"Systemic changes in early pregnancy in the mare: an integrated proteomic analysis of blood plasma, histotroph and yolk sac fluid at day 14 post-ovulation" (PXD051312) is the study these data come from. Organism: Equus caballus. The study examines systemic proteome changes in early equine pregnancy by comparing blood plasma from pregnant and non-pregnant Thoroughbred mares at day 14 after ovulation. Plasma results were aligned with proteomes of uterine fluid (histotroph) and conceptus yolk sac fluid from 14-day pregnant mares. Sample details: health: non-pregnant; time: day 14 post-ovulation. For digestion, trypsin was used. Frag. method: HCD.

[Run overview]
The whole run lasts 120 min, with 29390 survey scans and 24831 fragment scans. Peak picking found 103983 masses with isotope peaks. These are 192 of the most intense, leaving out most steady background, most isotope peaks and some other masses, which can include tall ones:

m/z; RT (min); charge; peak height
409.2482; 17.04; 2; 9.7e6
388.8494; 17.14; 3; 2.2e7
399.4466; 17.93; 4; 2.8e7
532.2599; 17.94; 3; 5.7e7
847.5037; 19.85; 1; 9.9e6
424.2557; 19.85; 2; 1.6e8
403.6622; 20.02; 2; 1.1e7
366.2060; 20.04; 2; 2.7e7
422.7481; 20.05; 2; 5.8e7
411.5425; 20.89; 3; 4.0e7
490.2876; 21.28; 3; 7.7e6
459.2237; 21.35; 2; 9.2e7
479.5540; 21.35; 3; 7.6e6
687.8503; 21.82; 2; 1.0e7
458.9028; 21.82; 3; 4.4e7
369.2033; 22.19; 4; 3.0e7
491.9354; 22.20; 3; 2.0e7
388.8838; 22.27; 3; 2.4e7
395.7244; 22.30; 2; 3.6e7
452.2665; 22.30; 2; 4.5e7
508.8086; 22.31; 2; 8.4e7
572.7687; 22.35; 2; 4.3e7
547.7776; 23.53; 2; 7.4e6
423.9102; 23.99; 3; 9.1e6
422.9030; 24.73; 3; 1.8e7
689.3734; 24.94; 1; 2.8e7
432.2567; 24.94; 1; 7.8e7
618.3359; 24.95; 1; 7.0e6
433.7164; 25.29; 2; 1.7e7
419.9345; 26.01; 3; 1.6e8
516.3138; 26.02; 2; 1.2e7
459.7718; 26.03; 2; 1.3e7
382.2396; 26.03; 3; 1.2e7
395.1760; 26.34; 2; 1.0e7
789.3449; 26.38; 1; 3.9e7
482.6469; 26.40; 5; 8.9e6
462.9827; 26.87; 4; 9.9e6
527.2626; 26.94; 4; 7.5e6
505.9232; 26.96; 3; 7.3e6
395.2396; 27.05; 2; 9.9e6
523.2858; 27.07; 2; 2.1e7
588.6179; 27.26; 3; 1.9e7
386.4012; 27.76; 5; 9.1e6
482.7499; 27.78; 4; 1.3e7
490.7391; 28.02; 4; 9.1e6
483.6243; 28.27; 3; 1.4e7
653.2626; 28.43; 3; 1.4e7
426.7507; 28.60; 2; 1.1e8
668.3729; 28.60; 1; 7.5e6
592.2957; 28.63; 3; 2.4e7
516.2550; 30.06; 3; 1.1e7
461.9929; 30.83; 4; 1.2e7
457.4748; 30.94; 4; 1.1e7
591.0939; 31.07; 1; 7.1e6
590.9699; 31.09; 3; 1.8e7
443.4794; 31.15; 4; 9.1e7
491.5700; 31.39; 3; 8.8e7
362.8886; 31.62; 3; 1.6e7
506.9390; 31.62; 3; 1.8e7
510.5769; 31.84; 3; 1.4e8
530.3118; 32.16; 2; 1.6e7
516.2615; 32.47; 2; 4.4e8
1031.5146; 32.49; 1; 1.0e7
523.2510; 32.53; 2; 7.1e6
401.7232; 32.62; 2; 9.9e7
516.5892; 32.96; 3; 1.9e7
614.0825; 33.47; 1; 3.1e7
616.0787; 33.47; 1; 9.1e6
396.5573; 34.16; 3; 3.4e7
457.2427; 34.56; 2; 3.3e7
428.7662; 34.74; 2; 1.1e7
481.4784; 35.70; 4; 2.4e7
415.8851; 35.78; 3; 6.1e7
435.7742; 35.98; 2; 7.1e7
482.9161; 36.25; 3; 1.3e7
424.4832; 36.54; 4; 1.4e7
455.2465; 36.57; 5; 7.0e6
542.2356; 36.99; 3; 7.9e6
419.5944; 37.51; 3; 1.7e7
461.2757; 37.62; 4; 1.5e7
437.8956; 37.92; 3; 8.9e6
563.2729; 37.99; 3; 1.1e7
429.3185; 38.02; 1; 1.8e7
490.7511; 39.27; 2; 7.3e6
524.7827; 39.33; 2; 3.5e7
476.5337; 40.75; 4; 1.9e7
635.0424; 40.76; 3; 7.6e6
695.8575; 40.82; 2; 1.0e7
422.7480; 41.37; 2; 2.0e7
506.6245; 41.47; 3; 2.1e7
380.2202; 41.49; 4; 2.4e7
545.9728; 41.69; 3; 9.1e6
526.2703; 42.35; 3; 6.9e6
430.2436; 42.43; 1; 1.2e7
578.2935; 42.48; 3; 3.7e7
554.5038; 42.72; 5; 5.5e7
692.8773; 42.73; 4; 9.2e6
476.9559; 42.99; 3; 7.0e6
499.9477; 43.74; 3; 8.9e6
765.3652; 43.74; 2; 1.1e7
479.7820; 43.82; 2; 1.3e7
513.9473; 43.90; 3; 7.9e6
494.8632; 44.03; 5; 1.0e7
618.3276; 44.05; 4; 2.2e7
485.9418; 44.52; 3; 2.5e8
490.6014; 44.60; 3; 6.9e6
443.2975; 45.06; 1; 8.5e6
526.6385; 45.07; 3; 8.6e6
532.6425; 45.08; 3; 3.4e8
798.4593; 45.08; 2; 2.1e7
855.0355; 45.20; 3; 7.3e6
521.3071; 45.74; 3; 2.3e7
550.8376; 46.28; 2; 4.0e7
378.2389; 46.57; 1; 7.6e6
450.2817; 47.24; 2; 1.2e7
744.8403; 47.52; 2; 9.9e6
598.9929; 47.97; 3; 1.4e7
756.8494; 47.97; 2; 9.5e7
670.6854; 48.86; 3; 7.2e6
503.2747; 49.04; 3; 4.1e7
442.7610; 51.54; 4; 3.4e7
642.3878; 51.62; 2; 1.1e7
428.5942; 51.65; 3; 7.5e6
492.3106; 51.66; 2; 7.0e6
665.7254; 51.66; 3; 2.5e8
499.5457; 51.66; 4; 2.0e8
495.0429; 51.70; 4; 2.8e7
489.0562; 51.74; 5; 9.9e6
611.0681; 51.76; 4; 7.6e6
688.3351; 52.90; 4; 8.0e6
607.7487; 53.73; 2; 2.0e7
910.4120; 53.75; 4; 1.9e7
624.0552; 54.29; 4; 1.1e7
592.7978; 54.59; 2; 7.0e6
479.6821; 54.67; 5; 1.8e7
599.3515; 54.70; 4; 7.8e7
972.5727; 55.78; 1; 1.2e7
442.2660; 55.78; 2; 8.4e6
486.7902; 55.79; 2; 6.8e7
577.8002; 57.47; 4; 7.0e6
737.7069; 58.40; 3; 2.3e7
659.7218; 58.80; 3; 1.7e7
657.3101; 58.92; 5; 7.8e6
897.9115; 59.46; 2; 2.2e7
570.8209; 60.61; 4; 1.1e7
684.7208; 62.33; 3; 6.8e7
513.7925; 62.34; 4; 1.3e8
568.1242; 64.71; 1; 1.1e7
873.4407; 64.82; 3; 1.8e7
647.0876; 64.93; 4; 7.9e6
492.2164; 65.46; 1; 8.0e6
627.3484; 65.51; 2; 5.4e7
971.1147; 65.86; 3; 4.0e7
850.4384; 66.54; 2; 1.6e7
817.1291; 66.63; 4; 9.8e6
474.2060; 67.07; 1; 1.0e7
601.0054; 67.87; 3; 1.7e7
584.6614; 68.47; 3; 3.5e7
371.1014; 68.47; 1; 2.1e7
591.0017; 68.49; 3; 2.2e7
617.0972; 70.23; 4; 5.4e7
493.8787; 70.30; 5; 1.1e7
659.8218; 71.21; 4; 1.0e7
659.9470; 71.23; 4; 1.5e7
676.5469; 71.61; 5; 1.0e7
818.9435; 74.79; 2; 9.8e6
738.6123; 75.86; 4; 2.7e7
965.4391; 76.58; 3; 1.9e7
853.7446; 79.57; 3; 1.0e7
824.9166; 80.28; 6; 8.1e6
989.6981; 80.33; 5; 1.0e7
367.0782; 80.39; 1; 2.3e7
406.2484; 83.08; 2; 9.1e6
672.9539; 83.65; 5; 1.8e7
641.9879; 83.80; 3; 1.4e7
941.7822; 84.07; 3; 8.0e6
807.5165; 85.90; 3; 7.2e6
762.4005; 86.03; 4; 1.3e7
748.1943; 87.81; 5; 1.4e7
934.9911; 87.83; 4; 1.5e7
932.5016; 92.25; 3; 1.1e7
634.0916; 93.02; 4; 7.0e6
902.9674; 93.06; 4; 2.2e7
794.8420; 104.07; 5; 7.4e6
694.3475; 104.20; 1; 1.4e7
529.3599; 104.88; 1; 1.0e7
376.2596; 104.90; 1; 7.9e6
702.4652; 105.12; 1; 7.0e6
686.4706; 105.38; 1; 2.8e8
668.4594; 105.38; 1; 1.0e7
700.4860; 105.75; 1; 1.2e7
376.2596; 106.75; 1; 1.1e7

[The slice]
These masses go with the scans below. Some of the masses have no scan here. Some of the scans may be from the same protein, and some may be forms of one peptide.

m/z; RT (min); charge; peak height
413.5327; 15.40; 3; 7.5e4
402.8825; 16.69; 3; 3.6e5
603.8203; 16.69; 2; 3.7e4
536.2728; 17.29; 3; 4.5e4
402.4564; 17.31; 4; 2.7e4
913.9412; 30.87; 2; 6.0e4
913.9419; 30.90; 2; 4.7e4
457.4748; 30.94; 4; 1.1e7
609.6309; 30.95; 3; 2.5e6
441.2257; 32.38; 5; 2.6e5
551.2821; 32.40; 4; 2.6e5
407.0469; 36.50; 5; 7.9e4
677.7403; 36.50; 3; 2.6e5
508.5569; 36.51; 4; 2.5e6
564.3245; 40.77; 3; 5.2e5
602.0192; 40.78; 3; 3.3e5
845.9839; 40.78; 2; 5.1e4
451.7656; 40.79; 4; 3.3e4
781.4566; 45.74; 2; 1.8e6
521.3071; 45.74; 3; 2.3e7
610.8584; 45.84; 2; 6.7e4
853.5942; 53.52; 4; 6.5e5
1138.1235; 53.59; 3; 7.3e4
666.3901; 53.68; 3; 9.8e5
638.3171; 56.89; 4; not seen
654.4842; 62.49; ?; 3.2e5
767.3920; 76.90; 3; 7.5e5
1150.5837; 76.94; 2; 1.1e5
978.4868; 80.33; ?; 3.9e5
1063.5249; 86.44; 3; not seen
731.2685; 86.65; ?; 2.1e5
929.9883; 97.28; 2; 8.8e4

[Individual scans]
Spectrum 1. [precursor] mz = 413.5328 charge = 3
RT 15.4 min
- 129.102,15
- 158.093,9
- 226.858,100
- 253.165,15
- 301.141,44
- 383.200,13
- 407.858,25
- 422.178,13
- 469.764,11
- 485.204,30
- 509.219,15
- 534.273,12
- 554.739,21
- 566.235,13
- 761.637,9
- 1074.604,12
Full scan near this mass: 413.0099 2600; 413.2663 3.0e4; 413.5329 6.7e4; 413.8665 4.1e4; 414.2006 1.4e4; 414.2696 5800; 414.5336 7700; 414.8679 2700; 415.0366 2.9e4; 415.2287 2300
Interpreted peaks:
- 422.178: y3
- 509.219: y4
- 566.235: y5
- 485.204: y8 2+
- 158.093: y1-NH3
- 554.739: y9-NH3 2+
- 253.165: b2-NH3
- 407.858: precursor-NH3 3+
Best match: IRSC[Carbamidomethyl]RGSC[Carbamidomethyl]SR (90%)
From: Fibrinogen alpha chain (FGA, A0A3Q2HTG2)

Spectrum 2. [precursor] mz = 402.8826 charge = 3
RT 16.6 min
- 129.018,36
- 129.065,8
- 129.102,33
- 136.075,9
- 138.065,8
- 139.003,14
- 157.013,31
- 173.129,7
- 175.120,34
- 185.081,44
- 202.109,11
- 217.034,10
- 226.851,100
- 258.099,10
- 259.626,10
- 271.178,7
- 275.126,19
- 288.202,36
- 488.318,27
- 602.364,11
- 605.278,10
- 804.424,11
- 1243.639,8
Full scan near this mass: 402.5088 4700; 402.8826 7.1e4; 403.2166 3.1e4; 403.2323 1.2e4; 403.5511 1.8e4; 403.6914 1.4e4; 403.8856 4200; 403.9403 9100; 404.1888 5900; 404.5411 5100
Interpreted peaks:
- 175.120: y1
- 288.202: y2
- 488.318: y4
- 602.364: y5
- 804.424: y7
- 275.126: b2
- 138.065: b2 2+
- 259.626: b4 2+
- 605.278: b5
- 271.178: y2-NH3
Best match: HHKDSNSLIR (99%)
From: Fibrinogen alpha chain (FGA, A0A3Q2HTG2)

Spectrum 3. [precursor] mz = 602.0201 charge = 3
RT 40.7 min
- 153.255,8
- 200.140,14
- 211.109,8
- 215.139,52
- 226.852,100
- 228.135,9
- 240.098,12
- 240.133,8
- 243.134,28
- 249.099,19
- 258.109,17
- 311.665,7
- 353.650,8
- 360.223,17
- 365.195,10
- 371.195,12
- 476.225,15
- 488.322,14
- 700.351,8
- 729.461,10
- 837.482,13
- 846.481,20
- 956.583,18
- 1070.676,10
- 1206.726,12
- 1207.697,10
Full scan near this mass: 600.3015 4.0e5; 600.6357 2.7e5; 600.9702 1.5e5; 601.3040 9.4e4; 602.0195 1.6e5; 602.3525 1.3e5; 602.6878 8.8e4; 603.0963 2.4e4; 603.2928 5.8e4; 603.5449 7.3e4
Interpreted peaks:
- 360.223: y3
- 488.322: y4
- 729.461: y6
- 956.583: y8
- 1206.726: y10
- 243.134: b2
- 371.195: b3
- 837.482: y14-NH3 2+
- 215.139: a2
- 365.195: int(VQH)
Best match: IEQVQHINLLQKNVK (99%)
From: Fibrinogen alpha chain (FGA, A0A3Q2HTG2)

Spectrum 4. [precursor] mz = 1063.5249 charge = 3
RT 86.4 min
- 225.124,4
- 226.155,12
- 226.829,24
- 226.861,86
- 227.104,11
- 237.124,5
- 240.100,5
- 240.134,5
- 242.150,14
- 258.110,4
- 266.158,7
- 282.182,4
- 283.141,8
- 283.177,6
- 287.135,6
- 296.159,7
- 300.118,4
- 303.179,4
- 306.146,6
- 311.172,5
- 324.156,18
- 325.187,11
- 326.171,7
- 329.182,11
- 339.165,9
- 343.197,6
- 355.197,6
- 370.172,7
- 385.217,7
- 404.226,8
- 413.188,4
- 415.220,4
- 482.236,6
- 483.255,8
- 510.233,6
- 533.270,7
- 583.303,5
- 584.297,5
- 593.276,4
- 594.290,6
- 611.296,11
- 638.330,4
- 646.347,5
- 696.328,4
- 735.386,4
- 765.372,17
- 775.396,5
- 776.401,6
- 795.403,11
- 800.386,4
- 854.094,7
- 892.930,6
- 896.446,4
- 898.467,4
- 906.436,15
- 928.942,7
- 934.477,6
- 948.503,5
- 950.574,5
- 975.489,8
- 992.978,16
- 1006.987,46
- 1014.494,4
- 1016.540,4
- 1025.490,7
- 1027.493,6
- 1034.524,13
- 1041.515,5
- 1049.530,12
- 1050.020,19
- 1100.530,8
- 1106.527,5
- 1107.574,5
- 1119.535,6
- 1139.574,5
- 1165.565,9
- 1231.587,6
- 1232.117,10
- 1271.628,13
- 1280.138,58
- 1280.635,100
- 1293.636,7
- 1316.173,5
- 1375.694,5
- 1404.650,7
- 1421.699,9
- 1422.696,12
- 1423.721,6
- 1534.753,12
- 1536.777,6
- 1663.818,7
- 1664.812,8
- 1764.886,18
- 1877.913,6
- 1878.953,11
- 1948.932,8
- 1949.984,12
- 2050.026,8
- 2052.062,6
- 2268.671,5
Interpreted peaks:
- 303.179: y3
- 404.226: y4
- 533.270: y5
- 646.347: y6
- 775.396: y7
- 906.436: y8
- 1034.524: y9
- 1165.565: y10
- 1293.636: y11
- 1421.699: y12
- 1534.753: y13
- 1663.818: y14
- 1764.886: y15
- 1877.913: y16
- 2050.026: y18
- 1231.587: y21 2+
- 1280.138: y22 2+
- 329.182: b3
- 1423.721: b13
- 1271.628: b22 2+
- 1404.650: y12-NH3
- 311.172: b3-H2O
- 934.477: b9-H2O
- 306.146: int(PPE-H2O)
- 324.156: int(PPE)
- 325.187: int(LQT-H2O)
- 343.197: int(LQT)
- 415.220: int(ALTE)
- 510.233: int(PPEW)
- 776.401: y7 isotope
- 1280.635: y22 2+ isotope
- 1422.696: y12 isotope
- 1664.812: y14 isotope
Best match: SQLQTAPPEWTALTEIQQMKMELETAGR via the M+1 peak (80%); or SQLQ[Deamidated]TAPPEWTALTEIQQMKMELETAGR (10%); or SQLQTAPPEWTALTEIQ[Deamidated]QMKMELETAGR (5%)
From: Fibrinogen alpha chain (FGA, A0A3Q2HTG2)

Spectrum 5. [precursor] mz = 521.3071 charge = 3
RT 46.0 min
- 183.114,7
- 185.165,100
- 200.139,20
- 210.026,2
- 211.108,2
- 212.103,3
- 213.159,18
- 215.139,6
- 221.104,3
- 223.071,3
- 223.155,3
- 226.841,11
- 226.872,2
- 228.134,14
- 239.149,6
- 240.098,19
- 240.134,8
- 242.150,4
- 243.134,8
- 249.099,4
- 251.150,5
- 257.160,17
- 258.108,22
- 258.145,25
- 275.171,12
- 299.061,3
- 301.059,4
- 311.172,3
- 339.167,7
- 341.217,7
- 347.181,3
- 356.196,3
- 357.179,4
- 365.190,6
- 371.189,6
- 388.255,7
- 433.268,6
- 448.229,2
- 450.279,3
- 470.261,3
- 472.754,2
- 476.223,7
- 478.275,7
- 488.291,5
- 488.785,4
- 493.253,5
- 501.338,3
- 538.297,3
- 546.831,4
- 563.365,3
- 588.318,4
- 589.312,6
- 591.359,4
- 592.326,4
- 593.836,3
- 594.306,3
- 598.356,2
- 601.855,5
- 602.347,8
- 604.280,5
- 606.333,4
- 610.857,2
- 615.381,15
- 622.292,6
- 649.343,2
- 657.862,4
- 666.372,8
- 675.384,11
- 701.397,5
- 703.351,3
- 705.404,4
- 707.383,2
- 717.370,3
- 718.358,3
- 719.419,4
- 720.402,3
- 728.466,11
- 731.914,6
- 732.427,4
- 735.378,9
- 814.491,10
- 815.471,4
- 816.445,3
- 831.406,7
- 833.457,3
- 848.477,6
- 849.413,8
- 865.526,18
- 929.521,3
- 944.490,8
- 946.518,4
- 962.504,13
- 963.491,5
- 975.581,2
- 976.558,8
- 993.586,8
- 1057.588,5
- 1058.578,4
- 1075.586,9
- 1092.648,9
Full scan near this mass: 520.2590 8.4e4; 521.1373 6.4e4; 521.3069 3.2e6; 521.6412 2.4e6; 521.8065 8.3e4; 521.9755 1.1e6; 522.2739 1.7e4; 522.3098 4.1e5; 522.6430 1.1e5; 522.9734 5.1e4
Interpreted peaks:
- 275.171: y2
- 388.255: y3
- 501.338: y4
- 615.381: y5
- 728.466: y6
- 865.526: y7
- 433.268: y7 2+
- 993.586: y8
- 1092.648: y9
- 546.831: y9 2+
- 610.857: y10 2+
- 675.384: y11 2+
- 731.914: y12 2+
- 213.159: b2
- 470.261: b4
- 257.160: y2-H2O
- 258.145: y2-NH3
- 598.356: y5-NH3
- 976.558: y8-NH3
- 488.785: y8-NH3 2+
- 602.347: y10-NH3 2+
- 666.372: y11-H2O 2+
- 816.445: b7-H2O
- 929.521: b8-H2O
- 185.165: a2
- 200.139: int(QV-CO)
- 215.139: int(IE-CO)
- 223.155: int(HI-CO)
- 228.134: int(QV)
- 240.098: int(EQ-H2O)
- 242.150: int(LQ)
- 243.134: int(IE)
- 251.150: int(HI)
- 258.108: int(EQ)
- 339.167: int(EQV-H2O)
- 341.217: int(INL)
- 357.179: int(EQV)
- 365.190: int(VQH)
- 371.189: int(IEQ)
- 478.275: int(VQHI)
- 493.253: int(QVQH)
Best match: VIEQVQHINLLQK (99%)
From: Fibrinogen alpha chain (FGA, A0A3Q2HTG2)

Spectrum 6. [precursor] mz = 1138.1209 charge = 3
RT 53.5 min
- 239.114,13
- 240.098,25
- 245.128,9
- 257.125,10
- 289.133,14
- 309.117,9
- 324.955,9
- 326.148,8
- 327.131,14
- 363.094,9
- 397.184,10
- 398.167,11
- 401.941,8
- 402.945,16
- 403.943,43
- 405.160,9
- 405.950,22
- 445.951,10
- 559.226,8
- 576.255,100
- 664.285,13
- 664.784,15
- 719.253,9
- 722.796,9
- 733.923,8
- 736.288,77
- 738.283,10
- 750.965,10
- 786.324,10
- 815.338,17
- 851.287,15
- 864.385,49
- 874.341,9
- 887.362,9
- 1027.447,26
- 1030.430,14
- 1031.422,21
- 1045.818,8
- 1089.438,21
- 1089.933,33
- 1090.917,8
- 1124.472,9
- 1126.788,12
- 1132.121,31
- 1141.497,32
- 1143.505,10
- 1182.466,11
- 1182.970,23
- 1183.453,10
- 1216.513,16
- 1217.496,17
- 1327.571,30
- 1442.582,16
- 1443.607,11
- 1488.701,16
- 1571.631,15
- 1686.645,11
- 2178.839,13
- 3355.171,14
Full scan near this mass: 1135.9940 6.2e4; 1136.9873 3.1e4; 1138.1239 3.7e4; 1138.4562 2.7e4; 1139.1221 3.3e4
Interpreted peaks:
- 576.255: y5
- 736.288: y6
- 864.385: y7
- 1027.447: y8
- 1141.497: y9
- 1327.571: y10
- 664.285: y10 2+
- 1442.582: y11
- 1571.631: y12
- 786.324: y12 2+
- 1686.645: y13
- 887.362: y14 2+
- 1089.438: y17 2+
- 1182.466: y18 2+
- 257.125: b2
- 559.226: y5-NH3
- 719.253: y6-NH3
- 1124.472: y9-NH3
- 239.114: b2-H2O
- 240.098: b2-NH3
- 326.148: b3-H2O
- 327.131: b3-NH3
- 397.184: b4-H2O
- 398.167: b4-NH3
- 815.338: b7-NH3
- 1030.430: b9-H2O
- 1031.422: b9-NH3
- 1216.513: b10-H2O
- 1217.496: b10-NH3
- 1132.121: precursor-NH3 3+
- 245.128: int(PF)
- 289.133: int(C[Carbamidomethyl]K)
- 405.160: int(PFC[Carbamidomethyl])
- 664.784: y10 2+ isotope
- 1089.933: y17 2+ isotope
- 1182.970: y18 2+ isotope
Best match: QQSAC[Carbamidomethyl]KETDWPFC[Carbamidomethyl]SDEDWNYKC[Carbamidomethyl]PSGC[Carbamidomethyl]R via the M+1 peak (99%)
From: Fibrinogen alpha chain (FGA, A0A3Q2HTG2)

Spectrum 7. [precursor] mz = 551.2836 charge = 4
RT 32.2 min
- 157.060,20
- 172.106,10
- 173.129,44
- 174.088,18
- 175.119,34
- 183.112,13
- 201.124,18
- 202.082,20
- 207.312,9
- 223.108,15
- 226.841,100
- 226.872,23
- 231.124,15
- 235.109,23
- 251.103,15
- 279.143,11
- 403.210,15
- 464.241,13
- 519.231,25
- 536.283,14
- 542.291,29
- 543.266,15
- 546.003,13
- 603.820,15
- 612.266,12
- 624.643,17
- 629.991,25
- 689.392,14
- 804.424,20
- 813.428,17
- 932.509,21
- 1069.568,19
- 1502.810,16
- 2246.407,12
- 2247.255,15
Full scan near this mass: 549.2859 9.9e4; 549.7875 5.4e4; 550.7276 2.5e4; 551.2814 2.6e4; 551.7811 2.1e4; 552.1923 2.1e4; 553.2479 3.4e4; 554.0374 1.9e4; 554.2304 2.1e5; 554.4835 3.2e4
Interpreted peaks:
- 175.119: y1
- 689.392: y6
- 804.424: y7
- 932.509: y8
- 1069.568: y9
- 603.820: y10 2+
- 813.428: y13 2+
- 629.991: y15 3+
- 202.082: b2
- 174.088: a2
Best match: NSLFDYQKHHKDSNSLIR (99%)
From: Fibrinogen alpha chain (FGA, A0A3Q2HTG2)

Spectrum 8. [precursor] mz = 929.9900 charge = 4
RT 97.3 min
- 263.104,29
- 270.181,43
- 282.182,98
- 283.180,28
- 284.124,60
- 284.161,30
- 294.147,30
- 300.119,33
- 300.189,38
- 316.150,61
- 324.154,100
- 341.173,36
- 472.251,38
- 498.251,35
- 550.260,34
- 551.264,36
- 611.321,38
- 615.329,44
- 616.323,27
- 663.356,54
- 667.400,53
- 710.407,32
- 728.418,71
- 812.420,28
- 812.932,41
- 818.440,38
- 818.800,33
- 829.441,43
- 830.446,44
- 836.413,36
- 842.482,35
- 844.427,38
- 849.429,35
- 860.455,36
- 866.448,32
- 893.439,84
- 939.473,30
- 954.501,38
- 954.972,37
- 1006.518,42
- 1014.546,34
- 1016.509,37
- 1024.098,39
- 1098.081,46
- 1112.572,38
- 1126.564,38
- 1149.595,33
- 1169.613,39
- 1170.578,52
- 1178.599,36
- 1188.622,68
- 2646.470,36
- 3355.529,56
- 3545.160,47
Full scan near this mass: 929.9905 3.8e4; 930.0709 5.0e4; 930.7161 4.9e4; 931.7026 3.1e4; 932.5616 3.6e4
Interpreted peaks:
- 294.147: y2
- 550.260: y4
- 663.356: y5
- 893.439: y7
- 1006.518: y8
- 1178.599: y10
- 844.427: y14 2+
- 300.189: b3
- 615.329: b6
- 728.418: b7
- 1014.546: b19 2+
- 829.441: y7-CH4SO
- 812.420: y14-CH4SO 2+
- 1149.595: y20-H2O 2+
- 282.182: b3-H2O
- 710.407: b7-H2O
- 284.124: int(PAD)
- 316.150: int(LSD)
- 324.154: int(PPE)
- 472.251: int(WTAL)
- 551.264: y4 isotope
- 830.446: y7-CH4SO isotope
Best match: VSLLSDLLPADFKSQLQTAPPEWTALTEIQQM[Oxidation]K via the M+2 peak (90%)
From: Fibrinogen alpha chain (FGA, A0A3Q2HTG2)

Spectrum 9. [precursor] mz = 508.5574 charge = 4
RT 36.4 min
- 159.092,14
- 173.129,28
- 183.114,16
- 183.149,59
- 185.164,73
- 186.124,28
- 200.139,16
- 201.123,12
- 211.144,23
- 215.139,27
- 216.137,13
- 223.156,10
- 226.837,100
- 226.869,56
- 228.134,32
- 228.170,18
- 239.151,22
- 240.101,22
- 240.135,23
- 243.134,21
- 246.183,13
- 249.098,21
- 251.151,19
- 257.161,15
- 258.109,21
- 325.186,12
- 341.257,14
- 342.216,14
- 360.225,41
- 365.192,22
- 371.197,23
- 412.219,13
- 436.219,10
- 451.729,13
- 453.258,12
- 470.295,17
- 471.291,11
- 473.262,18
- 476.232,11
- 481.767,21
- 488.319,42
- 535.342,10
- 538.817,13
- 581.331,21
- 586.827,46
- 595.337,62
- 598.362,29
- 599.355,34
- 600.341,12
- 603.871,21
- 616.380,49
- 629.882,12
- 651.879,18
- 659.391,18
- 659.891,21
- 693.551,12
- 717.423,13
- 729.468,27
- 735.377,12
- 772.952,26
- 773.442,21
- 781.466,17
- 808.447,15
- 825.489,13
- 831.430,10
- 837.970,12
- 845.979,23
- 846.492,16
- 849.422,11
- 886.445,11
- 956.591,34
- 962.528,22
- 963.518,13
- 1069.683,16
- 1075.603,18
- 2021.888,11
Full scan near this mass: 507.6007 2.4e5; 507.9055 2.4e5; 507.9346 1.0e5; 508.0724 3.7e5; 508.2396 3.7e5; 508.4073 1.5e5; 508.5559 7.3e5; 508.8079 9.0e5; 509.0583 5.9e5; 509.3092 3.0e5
Against scan 3, the neutral mass is about 227.16 Da heavier. The peaks in common include scan 3's y3, y4, y6 and y8. Moved by the same mass: that scan's b2 to 470.295 (b4 here), b3 to 598.362 (b5 here).
Interpreted peaks:
- 246.183: y2
- 360.225: y3
- 488.319: y4
- 616.380: y5
- 729.468: y6
- 956.591: y8
- 1069.683: y9
- 535.342: y9 2+
- 603.871: y10 2+
- 717.423: y12 2+
- 781.466: y13 2+
- 845.979: y14 2+
- 228.170: b2
- 341.257: b3
- 470.295: b4
- 598.362: b5
- 825.489: b7
- 962.528: b8
- 481.767: b8 2+
- 595.337: b10 2+
- 651.879: b11 2+
- 342.216: y3-H2O
- 471.291: y4-NH3
- 599.355: y5-NH3
- 659.391: y11-NH3 2+
- 772.952: y13-NH3 2+
- 211.144: b2-NH3
- 581.331: b5-NH3
- 808.447: b7-NH3
- 473.262: b8-NH3 2+
- 586.827: b10-NH3 2+
- 200.139: int(QV-CO)
- 215.139: int(IE-CO)
- 223.156: int(HI-CO)
- 228.134: int(QV)
- 243.134: int(IE)
- 251.151: int(HI)
- 257.161: int(QK)
- 258.109: int(EQ)
- 365.192: int(VQH)
- 371.197: int(IEQ)
- 659.891: y11-NH3 2+ isotope
Best match: KVIEQVQHINLLQKNVK (99%)
From: Fibrinogen alpha chain (FGA, A0A3Q2HTG2)

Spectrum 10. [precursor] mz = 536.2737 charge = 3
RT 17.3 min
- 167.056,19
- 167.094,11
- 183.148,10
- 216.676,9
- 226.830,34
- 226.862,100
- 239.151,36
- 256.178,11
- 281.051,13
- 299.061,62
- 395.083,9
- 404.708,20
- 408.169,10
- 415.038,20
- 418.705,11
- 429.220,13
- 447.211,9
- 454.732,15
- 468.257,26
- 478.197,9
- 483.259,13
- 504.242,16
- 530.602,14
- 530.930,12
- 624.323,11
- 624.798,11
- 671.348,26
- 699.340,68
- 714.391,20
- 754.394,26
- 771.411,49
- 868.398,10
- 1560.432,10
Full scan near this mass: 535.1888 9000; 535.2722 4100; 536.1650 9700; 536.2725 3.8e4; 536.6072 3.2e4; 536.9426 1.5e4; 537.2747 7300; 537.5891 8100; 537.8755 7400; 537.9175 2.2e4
Interpreted peaks:
- 714.391: y6
- 771.411: y7
- 454.732: y8 2+
- 256.178: b2
- 468.257: b4
- 699.340: b7
- 418.705: b8 2+
- 447.211: b9 2+
- 504.242: b10 2+
- 754.394: y7-NH3
- 239.151: b2-NH3
- 671.348: a7
- 530.602: precursor-NH3 3+
- 429.220: int(GNTR)
Best match: VRPDSSGHGNTRPIN (90%)
From: Fibrinogen alpha chain (FGA, A0A3Q2HTG2)

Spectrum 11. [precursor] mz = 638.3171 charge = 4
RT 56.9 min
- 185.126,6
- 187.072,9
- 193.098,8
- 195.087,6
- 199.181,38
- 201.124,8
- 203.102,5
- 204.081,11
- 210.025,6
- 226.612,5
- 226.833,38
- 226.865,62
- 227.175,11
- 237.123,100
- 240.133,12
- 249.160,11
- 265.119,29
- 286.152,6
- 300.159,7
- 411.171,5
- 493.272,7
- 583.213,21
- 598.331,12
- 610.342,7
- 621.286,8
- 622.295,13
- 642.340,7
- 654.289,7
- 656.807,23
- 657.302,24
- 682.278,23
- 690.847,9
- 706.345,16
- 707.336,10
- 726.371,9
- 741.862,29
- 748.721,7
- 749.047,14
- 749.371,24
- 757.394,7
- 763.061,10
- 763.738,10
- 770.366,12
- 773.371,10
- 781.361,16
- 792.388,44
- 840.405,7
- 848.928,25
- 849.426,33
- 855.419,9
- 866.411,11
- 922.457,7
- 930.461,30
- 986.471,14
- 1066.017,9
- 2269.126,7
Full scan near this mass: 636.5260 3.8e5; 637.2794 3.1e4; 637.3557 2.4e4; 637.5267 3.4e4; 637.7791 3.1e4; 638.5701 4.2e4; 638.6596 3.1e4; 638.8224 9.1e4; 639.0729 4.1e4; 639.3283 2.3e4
Interpreted peaks: -
Best match: no reliable match

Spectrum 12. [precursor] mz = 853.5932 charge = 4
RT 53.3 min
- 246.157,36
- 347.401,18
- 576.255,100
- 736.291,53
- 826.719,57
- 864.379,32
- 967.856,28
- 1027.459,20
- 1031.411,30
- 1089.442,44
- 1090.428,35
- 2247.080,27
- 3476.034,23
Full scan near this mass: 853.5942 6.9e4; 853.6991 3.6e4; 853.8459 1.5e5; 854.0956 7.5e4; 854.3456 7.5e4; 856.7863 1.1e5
Interpreted peaks:
- 576.255: y5
- 736.291: y6
- 864.379: y7
- 1027.459: y8
- 1089.442: y17 2+
- 1031.411: b9-NH3
Best match: QQSAC[Carbamidomethyl]KETDWPFC[Carbamidomethyl]SDEDWNYKC[Carbamidomethyl]PSGC[Carbamidomethyl]R (60%)
From: Fibrinogen alpha chain (FGA, A0A3Q2HTG2), if the peptide is right

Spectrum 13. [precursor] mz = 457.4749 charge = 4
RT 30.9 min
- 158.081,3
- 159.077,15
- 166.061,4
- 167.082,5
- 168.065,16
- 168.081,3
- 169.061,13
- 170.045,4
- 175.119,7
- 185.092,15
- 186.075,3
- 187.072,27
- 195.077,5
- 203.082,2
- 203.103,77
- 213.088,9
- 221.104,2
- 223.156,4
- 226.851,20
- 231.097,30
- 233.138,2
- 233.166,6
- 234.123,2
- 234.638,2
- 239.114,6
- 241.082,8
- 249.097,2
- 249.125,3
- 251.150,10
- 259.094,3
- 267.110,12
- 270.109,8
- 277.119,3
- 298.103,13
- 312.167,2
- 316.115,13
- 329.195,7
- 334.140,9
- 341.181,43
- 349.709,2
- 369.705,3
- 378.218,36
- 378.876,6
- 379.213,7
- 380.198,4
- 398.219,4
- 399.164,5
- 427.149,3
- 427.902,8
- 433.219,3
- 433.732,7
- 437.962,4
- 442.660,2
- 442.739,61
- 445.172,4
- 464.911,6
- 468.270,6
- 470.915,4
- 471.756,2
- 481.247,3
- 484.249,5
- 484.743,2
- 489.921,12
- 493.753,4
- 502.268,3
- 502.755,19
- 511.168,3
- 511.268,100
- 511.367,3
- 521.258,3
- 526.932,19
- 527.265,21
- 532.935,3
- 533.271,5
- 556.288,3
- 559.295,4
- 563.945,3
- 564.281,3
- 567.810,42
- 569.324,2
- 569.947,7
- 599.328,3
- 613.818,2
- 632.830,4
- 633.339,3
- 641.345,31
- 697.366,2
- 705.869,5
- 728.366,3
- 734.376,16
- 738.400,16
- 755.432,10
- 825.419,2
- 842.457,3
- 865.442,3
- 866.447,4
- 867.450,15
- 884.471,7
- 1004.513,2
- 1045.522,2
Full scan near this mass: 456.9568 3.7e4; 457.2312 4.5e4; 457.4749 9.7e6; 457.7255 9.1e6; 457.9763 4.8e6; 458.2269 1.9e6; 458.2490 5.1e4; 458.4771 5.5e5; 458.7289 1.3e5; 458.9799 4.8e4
Interpreted peaks:
- 175.119: y1
- 329.195: y3
- 349.709: y7 2+
- 755.432: y8
- 378.218: y8 2+
- 884.471: y9
- 442.739: y9 2+
- 511.268: y10 2+
- 341.181: y10 3+
- 567.810: y11 2+
- 378.876: y11 3+
- 641.345: y12 2+
- 427.902: y12 3+
- 705.869: y13 2+
- 470.915: y13 3+
- 734.376: y14 2+
- 489.921: y14 3+
- 532.935: y15 3+
- 231.097: b2
- 312.167: y3-NH3
- 468.270: y4-NH3
- 234.638: y4-NH3 2+
- 738.400: y8-NH3
- 369.705: y8-NH3 2+
- 867.450: y9-NH3
- 433.732: y9-H2O 2+
- 1004.513: y10-NH3
- 502.268: y10-H2O 2+
- 502.755: y10-NH3 2+
- 559.295: y11-NH3 2+
- 632.830: y12-NH3 2+
- 213.088: b2-H2O
- 203.103: a2
- 159.077: int(EG-CO)
- 169.061: int(EG-H2O)
- 187.072: int(EG)
- 223.156: int(LH-CO)
- 239.114: int(HE-CO)
- 241.082: int(EE-H2O)
- 249.097: int(HE-H2O)
- 249.125: int(EF-CO)
- 251.150: int(LH)
- 259.094: int(EE)
- 267.110: int(HE)
- 277.119: int(EF)
- 298.103: int(EEG-H2O)
- 316.115: int(EEG)
- 334.140: int(GEF)
- 398.219: int(FLH)
- 527.265: int(EFLH)
- 379.213: y11 3+ isotope
- 533.271: y15 3+ isotope
Best match: TEEGEFLHEGGGVRGPR (99%)
From: Fibrinogen alpha chain (FGA, A0A3Q2HTG2)

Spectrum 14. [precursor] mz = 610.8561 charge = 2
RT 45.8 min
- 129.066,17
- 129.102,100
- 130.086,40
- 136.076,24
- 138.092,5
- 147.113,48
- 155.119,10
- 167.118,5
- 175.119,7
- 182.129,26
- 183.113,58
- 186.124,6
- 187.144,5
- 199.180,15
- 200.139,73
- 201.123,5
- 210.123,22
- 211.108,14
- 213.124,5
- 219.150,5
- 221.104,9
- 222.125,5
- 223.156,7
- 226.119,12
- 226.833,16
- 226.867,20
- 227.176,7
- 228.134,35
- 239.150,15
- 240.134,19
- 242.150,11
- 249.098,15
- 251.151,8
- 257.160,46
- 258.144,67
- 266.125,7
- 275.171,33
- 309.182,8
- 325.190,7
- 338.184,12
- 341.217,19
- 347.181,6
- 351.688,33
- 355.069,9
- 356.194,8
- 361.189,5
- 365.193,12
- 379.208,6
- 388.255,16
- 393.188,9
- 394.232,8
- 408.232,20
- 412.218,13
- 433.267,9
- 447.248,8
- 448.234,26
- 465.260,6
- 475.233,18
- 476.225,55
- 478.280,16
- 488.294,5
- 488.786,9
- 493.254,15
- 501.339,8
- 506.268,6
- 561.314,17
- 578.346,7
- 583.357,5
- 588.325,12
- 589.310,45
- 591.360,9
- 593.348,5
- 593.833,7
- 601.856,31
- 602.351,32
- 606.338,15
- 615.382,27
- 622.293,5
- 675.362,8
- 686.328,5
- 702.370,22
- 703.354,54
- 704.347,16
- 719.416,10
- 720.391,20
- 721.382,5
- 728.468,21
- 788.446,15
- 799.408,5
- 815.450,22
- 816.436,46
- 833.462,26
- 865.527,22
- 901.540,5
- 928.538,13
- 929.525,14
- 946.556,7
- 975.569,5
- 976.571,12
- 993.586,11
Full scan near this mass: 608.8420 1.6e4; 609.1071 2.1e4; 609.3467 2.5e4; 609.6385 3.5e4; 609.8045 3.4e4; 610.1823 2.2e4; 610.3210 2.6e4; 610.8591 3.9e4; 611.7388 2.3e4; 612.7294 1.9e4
Against scan 5, the neutral mass is about 341.20 Da lighter. The peaks in common include that scan's y2, y3, y4, y5, y6, y7, y7 2+ and y8.
Interpreted peaks:
- 147.113: y1
- 275.171: y2
- 388.255: y3
- 501.339: y4
- 615.382: y5
- 728.468: y6
- 865.527: y7
- 433.267: y7 2+
- 993.586: y8
- 228.134: b2
- 356.194: b3
- 493.254: b4
- 606.338: b5
- 833.462: b7
- 946.556: b8
- 129.102: y1-H2O
- 130.086: y1-NH3
- 257.160: y2-H2O
- 258.144: y2-NH3
- 976.571: y8-NH3
- 488.786: y8-NH3 2+
- 210.123: b2-H2O
- 211.108: b2-NH3
- 338.184: b3-H2O
- 476.225: b4-NH3
- 588.325: b5-H2O
- 589.310: b5-NH3
- 702.370: b6-H2O
- 703.354: b6-NH3
- 351.688: b6-H2O 2+
- 815.450: b7-H2O
- 816.436: b7-NH3
- 408.232: b7-H2O 2+
- 928.538: b8-H2O
- 929.525: b8-NH3
- 465.260: b8-NH3 2+
- 200.139: a2
- 578.346: a5
- 601.856: precursor-H2O 2+
- 602.351: precursor-NH3 2+
- 199.180: int(LL-CO)
- 223.156: int(HI-CO)
- 227.176: int(LL)
- 242.150: int(LQ)
- 251.151: int(HI)
- 266.125: int(QH)
- 341.217: int(INL)
- 365.193: int(VQH)
- 379.208: int(QHI)
- 478.280: int(VQHI)
Best match: QVQHINLLQK (99%)
From: Fibrinogen alpha chain (FGA, A0A3Q2HTG2)

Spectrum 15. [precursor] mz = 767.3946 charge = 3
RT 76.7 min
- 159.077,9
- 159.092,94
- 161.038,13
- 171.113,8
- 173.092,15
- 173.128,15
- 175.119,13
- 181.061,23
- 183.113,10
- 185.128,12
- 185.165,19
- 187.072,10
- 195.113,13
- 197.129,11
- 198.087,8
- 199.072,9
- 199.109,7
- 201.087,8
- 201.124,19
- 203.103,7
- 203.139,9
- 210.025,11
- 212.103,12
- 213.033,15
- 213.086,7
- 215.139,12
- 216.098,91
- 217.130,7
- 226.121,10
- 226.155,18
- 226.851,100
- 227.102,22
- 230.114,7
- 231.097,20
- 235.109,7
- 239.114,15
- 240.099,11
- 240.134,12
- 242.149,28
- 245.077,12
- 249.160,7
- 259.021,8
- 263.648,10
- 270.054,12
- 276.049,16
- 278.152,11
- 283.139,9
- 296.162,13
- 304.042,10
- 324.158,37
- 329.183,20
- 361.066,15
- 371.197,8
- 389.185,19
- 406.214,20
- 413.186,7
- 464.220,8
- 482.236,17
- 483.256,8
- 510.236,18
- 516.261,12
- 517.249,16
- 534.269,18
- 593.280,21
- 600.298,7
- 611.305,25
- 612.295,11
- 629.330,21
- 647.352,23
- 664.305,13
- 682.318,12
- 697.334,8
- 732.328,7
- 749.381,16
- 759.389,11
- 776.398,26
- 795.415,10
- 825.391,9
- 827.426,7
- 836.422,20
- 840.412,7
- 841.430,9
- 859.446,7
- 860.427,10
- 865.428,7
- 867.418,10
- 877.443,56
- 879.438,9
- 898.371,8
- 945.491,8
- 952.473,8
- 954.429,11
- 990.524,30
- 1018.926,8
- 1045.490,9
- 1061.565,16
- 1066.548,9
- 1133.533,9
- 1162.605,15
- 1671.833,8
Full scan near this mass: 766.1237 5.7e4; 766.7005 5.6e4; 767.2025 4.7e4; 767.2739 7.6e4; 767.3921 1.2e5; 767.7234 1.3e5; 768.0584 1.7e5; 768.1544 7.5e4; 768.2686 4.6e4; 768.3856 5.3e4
Interpreted peaks:
- 278.152: y2
- 406.214: y3
- 534.269: y4
- 647.352: y5
- 776.398: y6
- 877.443: y7
- 990.524: y8
- 1061.565: y9
- 1162.605: y10
- 1671.833: y14
- 836.422: y14 2+
- 216.098: b2
- 329.183: b3
- 629.330: b6
- 952.473: b9
- 389.185: y3-NH3
- 516.261: y4-H2O
- 517.249: y4-NH3
- 859.446: y7-H2O
- 860.427: y7-NH3
- 827.426: y14-H2O 2+
- 198.087: b2-H2O
- 199.072: b2-NH3
- 611.305: b6-H2O
- 612.295: b6-NH3
- 324.158: int(PPE)
- 510.236: int(PPEW)
- 682.318: int(PPEWTA)
- 159.092: W immonium
Best match: SQLQTAPPEWTALTEIQQMK (99%)
From: Fibrinogen alpha chain (FGA, A0A3Q2HTG2)

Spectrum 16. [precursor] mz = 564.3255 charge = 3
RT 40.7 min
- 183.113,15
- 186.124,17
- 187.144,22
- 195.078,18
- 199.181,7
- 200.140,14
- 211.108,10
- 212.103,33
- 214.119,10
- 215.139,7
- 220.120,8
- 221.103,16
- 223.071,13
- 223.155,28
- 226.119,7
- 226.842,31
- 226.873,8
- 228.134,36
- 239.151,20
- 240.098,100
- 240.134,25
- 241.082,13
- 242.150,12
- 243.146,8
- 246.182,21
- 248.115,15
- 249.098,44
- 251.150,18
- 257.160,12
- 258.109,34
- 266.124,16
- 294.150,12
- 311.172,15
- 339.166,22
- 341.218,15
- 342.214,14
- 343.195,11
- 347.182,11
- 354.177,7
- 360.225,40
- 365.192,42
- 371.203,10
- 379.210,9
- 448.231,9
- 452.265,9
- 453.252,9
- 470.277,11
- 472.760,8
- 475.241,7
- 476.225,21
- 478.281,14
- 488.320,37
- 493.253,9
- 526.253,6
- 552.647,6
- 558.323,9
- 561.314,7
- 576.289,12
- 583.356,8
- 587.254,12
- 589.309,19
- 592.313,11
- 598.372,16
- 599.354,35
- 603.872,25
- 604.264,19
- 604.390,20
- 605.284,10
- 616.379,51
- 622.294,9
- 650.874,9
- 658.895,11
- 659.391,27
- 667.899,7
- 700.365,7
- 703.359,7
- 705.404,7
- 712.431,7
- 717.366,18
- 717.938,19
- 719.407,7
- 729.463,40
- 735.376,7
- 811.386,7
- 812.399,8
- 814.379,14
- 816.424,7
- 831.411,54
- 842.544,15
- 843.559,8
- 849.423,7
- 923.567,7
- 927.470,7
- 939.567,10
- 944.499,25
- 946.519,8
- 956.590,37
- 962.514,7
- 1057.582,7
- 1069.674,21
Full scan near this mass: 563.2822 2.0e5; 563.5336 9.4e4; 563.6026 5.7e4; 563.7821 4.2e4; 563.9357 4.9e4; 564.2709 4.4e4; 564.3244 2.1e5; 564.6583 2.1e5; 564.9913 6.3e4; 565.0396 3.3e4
Compared with scan 3, this peptide measures about 113.08 Da lighter. The two peak together, so the shorter may have broken off the longer in the ion source. Recurring here: scan 3's y3, y4, y6 and y8. Shifted by that mass: scan 3's b3 to 258.109 (b2 here).
Interpreted peaks:
- 246.182: y2
- 360.225: y3
- 488.320: y4
- 616.379: y5
- 729.463: y6
- 842.544: y7
- 956.590: y8
- 1069.674: y9
- 603.872: y10 2+
- 667.899: y11 2+
- 258.109: b2
- 622.294: b5
- 735.376: b6
- 849.423: b7
- 962.514: b8
- 342.214: y3-H2O
- 343.195: y3-NH3
- 599.354: y5-NH3
- 712.431: y6-NH3
- 939.567: y8-NH3
- 659.391: y11-NH3 2+
- 240.098: b2-H2O
- 241.082: b2-NH3
- 339.166: b3-H2O
- 717.366: b6-H2O
- 831.411: b7-H2O
- 944.499: b8-H2O
- 1057.582: b9-H2O
- 558.323: precursor-H2O 3+
- 186.124: int(NV-CO)
- 200.140: int(QV-CO)
- 214.119: int(NV)
- 223.155: int(HI-CO)
- 228.134: int(QV)
- 242.150: int(LQ)
- 243.146: int(KN)
- 251.150: int(HI)
- 257.160: int(QK)
- 266.124: int(QH)
- 341.218: int(INL)
- 365.192: int(VQH)
- 371.203: int(QKN)
- 379.210: int(QHI)
- 478.281: int(VQHI)
- 493.253: int(QVQH)
Best match: EQVQHINLLQKNVK (99%)
From: Fibrinogen alpha chain (FGA, A0A3Q2HTG2)

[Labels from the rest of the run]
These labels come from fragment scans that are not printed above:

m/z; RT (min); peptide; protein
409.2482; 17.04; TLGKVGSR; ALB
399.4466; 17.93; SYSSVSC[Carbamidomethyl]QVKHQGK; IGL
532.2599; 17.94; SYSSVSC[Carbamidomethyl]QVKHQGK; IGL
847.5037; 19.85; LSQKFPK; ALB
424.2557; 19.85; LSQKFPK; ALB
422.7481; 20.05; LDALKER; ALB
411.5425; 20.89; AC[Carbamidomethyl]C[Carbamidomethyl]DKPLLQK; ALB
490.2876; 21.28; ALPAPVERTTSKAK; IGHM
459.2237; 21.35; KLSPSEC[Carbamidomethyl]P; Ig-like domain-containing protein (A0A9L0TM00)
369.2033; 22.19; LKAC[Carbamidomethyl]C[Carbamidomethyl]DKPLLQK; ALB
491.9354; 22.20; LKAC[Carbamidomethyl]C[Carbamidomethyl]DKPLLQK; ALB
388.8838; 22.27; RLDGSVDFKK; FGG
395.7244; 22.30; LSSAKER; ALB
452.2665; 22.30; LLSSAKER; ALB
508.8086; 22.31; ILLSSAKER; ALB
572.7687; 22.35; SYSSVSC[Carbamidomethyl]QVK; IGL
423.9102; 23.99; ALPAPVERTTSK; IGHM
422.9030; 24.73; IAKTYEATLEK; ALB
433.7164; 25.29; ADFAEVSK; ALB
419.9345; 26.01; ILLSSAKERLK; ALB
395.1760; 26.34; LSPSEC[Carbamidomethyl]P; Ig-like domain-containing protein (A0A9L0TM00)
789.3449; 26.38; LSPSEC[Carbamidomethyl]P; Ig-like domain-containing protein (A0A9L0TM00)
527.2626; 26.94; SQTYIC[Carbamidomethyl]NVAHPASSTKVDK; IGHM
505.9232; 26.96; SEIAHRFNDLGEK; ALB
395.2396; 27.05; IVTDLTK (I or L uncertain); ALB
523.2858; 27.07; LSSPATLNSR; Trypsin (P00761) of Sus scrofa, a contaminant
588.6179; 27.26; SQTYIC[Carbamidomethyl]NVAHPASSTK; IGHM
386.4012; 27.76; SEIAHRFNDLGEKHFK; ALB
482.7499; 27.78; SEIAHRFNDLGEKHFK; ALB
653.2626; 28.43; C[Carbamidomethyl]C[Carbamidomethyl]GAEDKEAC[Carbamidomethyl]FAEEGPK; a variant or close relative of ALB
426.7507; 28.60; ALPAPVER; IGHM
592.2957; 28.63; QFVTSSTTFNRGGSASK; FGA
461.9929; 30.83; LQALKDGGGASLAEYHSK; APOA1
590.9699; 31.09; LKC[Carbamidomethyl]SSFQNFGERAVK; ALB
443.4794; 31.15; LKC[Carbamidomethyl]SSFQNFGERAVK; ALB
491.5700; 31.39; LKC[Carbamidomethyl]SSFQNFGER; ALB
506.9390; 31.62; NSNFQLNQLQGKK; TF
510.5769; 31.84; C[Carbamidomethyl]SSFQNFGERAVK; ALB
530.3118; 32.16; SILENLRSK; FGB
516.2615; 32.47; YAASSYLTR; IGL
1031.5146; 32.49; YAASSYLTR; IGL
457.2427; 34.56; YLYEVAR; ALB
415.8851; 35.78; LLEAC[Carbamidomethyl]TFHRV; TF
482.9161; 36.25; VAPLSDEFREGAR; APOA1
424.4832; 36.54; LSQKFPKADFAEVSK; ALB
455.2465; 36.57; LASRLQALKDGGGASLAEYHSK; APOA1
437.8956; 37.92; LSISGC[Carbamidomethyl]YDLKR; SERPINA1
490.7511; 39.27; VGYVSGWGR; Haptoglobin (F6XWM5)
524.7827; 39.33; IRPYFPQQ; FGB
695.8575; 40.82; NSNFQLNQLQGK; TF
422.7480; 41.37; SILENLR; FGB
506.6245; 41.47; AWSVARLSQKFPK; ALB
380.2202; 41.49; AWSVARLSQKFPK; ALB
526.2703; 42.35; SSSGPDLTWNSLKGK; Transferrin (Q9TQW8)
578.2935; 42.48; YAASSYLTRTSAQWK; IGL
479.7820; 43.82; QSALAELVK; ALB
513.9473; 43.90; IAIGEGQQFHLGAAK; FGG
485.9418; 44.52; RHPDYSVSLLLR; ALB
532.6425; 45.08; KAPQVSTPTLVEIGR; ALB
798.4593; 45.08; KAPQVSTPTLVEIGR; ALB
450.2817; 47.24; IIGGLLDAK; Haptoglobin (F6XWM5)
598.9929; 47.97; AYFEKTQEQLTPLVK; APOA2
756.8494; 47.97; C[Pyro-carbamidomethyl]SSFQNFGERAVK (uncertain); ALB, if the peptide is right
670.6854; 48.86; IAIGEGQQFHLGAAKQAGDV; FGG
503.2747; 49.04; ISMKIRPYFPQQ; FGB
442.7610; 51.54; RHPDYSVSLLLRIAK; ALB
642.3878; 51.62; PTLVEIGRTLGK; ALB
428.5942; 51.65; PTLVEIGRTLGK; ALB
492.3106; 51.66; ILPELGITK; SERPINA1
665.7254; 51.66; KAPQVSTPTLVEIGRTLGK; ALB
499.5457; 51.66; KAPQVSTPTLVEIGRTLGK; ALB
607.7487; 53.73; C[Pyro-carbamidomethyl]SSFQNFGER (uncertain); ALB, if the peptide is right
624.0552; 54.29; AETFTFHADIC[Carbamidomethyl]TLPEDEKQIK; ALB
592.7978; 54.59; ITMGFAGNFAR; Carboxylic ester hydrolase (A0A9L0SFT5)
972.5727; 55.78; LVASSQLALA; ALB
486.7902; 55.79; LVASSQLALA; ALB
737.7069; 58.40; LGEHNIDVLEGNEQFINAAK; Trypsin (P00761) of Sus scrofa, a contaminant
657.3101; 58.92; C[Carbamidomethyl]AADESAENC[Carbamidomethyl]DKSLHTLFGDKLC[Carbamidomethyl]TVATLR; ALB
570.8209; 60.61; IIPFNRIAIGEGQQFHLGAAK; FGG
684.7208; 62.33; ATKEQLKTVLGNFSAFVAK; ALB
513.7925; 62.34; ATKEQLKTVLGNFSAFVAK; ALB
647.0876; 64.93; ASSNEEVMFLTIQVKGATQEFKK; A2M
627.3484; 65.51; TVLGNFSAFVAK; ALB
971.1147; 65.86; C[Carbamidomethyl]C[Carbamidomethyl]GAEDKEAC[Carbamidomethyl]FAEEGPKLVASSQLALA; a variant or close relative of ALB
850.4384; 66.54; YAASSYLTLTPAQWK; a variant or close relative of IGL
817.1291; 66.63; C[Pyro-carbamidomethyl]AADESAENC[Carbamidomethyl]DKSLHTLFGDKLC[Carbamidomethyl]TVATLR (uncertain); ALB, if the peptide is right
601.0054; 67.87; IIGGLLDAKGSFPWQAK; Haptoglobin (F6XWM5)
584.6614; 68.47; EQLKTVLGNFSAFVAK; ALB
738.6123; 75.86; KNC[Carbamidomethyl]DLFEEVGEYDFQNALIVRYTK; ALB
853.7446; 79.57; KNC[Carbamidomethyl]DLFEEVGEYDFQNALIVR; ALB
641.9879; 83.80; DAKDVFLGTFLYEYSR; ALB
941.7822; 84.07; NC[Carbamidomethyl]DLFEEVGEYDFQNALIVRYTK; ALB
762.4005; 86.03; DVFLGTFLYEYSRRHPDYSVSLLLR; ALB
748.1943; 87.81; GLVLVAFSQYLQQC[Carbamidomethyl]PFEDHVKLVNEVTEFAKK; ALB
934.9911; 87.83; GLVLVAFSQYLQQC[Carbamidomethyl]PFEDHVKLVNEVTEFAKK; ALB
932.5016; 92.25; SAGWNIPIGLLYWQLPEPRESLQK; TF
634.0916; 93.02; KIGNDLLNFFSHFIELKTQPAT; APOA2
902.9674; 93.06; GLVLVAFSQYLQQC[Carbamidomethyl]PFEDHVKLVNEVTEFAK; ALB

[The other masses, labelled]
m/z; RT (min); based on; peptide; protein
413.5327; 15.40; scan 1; IRSC[Carbamidomethyl]RGSC[Carbamidomethyl]SR; FGA
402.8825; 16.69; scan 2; HHKDSNSLIR; FGA
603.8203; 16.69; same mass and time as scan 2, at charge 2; HHKDSNSLIR; FGA
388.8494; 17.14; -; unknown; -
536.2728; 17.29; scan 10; VRPDSSGHGNTRPIN; FGA
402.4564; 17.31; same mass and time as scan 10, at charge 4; VRPDSSGHGNTRPIN; FGA
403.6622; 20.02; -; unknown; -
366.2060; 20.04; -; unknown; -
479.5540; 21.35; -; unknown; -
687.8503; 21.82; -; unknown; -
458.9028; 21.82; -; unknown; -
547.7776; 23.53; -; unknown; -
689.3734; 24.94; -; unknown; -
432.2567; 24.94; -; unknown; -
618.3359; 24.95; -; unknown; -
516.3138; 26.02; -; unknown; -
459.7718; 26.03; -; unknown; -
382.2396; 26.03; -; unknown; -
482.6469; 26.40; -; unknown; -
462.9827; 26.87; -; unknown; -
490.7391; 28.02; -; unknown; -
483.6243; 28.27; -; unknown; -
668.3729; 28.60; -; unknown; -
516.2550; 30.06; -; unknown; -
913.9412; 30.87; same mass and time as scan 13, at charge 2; TEEGEFLHEGGGVRGPR; FGA
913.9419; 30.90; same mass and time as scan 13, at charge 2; TEEGEFLHEGGGVRGPR; FGA
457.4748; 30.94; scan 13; TEEGEFLHEGGGVRGPR; FGA
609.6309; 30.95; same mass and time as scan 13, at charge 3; TEEGEFLHEGGGVRGPR; FGA
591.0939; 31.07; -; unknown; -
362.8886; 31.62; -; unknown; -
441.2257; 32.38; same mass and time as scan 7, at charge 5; NSLFDYQKHHKDSNSLIR; FGA
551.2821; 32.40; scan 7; NSLFDYQKHHKDSNSLIR; FGA
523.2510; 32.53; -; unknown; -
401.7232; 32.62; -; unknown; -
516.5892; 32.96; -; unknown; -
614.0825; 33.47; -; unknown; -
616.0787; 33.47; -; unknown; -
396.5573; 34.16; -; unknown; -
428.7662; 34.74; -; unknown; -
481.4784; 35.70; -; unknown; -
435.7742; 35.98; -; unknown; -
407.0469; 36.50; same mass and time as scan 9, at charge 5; KVIEQVQHINLLQKNVK; FGA
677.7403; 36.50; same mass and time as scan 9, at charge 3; KVIEQVQHINLLQKNVK; FGA
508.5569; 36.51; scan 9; KVIEQVQHINLLQKNVK; FGA
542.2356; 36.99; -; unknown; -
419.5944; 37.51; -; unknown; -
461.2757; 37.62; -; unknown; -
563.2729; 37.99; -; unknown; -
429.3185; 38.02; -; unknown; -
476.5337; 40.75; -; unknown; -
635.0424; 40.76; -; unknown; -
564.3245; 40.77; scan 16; EQVQHINLLQKNVK; FGA
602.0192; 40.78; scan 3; IEQVQHINLLQKNVK; FGA
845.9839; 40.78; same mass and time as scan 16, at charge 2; EQVQHINLLQKNVK; FGA
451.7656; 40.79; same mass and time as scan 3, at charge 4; IEQVQHINLLQKNVK; FGA
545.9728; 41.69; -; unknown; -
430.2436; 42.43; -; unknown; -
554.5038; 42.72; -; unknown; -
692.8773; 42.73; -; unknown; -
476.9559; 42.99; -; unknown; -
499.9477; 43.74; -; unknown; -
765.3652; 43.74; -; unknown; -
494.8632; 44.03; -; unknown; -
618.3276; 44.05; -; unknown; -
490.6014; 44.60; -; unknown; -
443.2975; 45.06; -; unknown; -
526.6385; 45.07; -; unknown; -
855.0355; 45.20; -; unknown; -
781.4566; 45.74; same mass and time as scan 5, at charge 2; VIEQVQHINLLQK; FGA
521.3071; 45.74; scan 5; VIEQVQHINLLQK; FGA
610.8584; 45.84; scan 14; QVQHINLLQK; FGA
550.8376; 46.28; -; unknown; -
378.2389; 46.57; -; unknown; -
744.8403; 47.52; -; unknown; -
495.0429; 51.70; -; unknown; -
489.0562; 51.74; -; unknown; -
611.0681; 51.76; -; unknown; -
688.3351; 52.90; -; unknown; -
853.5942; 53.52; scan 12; QQSAC[Carbamidomethyl]KETDWPFC[Carbamidomethyl]SDEDWNYKC[Carbamidomethyl]PSGC[Carbamidomethyl]R (uncertain); FGA, if the peptide is right
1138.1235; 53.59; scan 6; QQSAC[Carbamidomethyl]KETDWPFC[Carbamidomethyl]SDEDWNYKC[Carbamidomethyl]PSGC[Carbamidomethyl]R via the M+1 peak; FGA
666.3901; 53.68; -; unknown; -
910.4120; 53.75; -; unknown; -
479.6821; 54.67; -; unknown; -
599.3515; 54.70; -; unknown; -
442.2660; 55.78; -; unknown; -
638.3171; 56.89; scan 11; unknown; -
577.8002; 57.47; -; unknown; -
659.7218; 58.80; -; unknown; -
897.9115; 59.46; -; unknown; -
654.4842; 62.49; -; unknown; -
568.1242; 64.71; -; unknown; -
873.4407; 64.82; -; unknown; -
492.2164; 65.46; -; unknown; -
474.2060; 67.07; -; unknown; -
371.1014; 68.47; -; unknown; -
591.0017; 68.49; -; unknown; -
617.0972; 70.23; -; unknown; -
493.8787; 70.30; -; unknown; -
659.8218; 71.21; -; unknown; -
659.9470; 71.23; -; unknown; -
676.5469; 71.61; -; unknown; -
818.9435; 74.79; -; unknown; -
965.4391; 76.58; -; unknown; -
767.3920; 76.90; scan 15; SQLQTAPPEWTALTEIQQMK; FGA
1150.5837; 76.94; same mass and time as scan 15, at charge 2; SQLQTAPPEWTALTEIQQMK; FGA
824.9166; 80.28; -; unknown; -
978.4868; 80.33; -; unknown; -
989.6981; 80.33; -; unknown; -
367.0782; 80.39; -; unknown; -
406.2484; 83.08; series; likely a PEG-type polymer or detergent, one of a series 44.026 Da apart in neutral mass; -
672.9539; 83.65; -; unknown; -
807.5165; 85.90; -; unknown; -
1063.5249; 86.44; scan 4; SQLQTAPPEWTALTEIQQMKMELETAGR via the M+1 peak (uncertain); FGA
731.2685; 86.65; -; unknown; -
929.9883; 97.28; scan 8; VSLLSDLLPADFKSQLQTAPPEWTALTEIQQM[Oxidation]K via the M+2 peak; FGA
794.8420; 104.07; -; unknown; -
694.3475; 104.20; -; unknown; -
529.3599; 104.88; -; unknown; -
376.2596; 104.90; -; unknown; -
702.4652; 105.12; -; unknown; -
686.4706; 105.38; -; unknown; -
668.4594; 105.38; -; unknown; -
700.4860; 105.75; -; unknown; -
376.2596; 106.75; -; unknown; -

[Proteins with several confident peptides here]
- Scans 1, 2, 3, 4, 5, 6, 7, 8, 9, 10, 13, 14, 15 and 16: 14 peptides of Fibrinogen alpha chain (FGA, A0A3Q2HTG2). These scans cover residues 19-35, 40-66, 87-104, 141-157, 174-183, 223-263 and 499-513 of its 733 residues. Scan 12 may belong here too.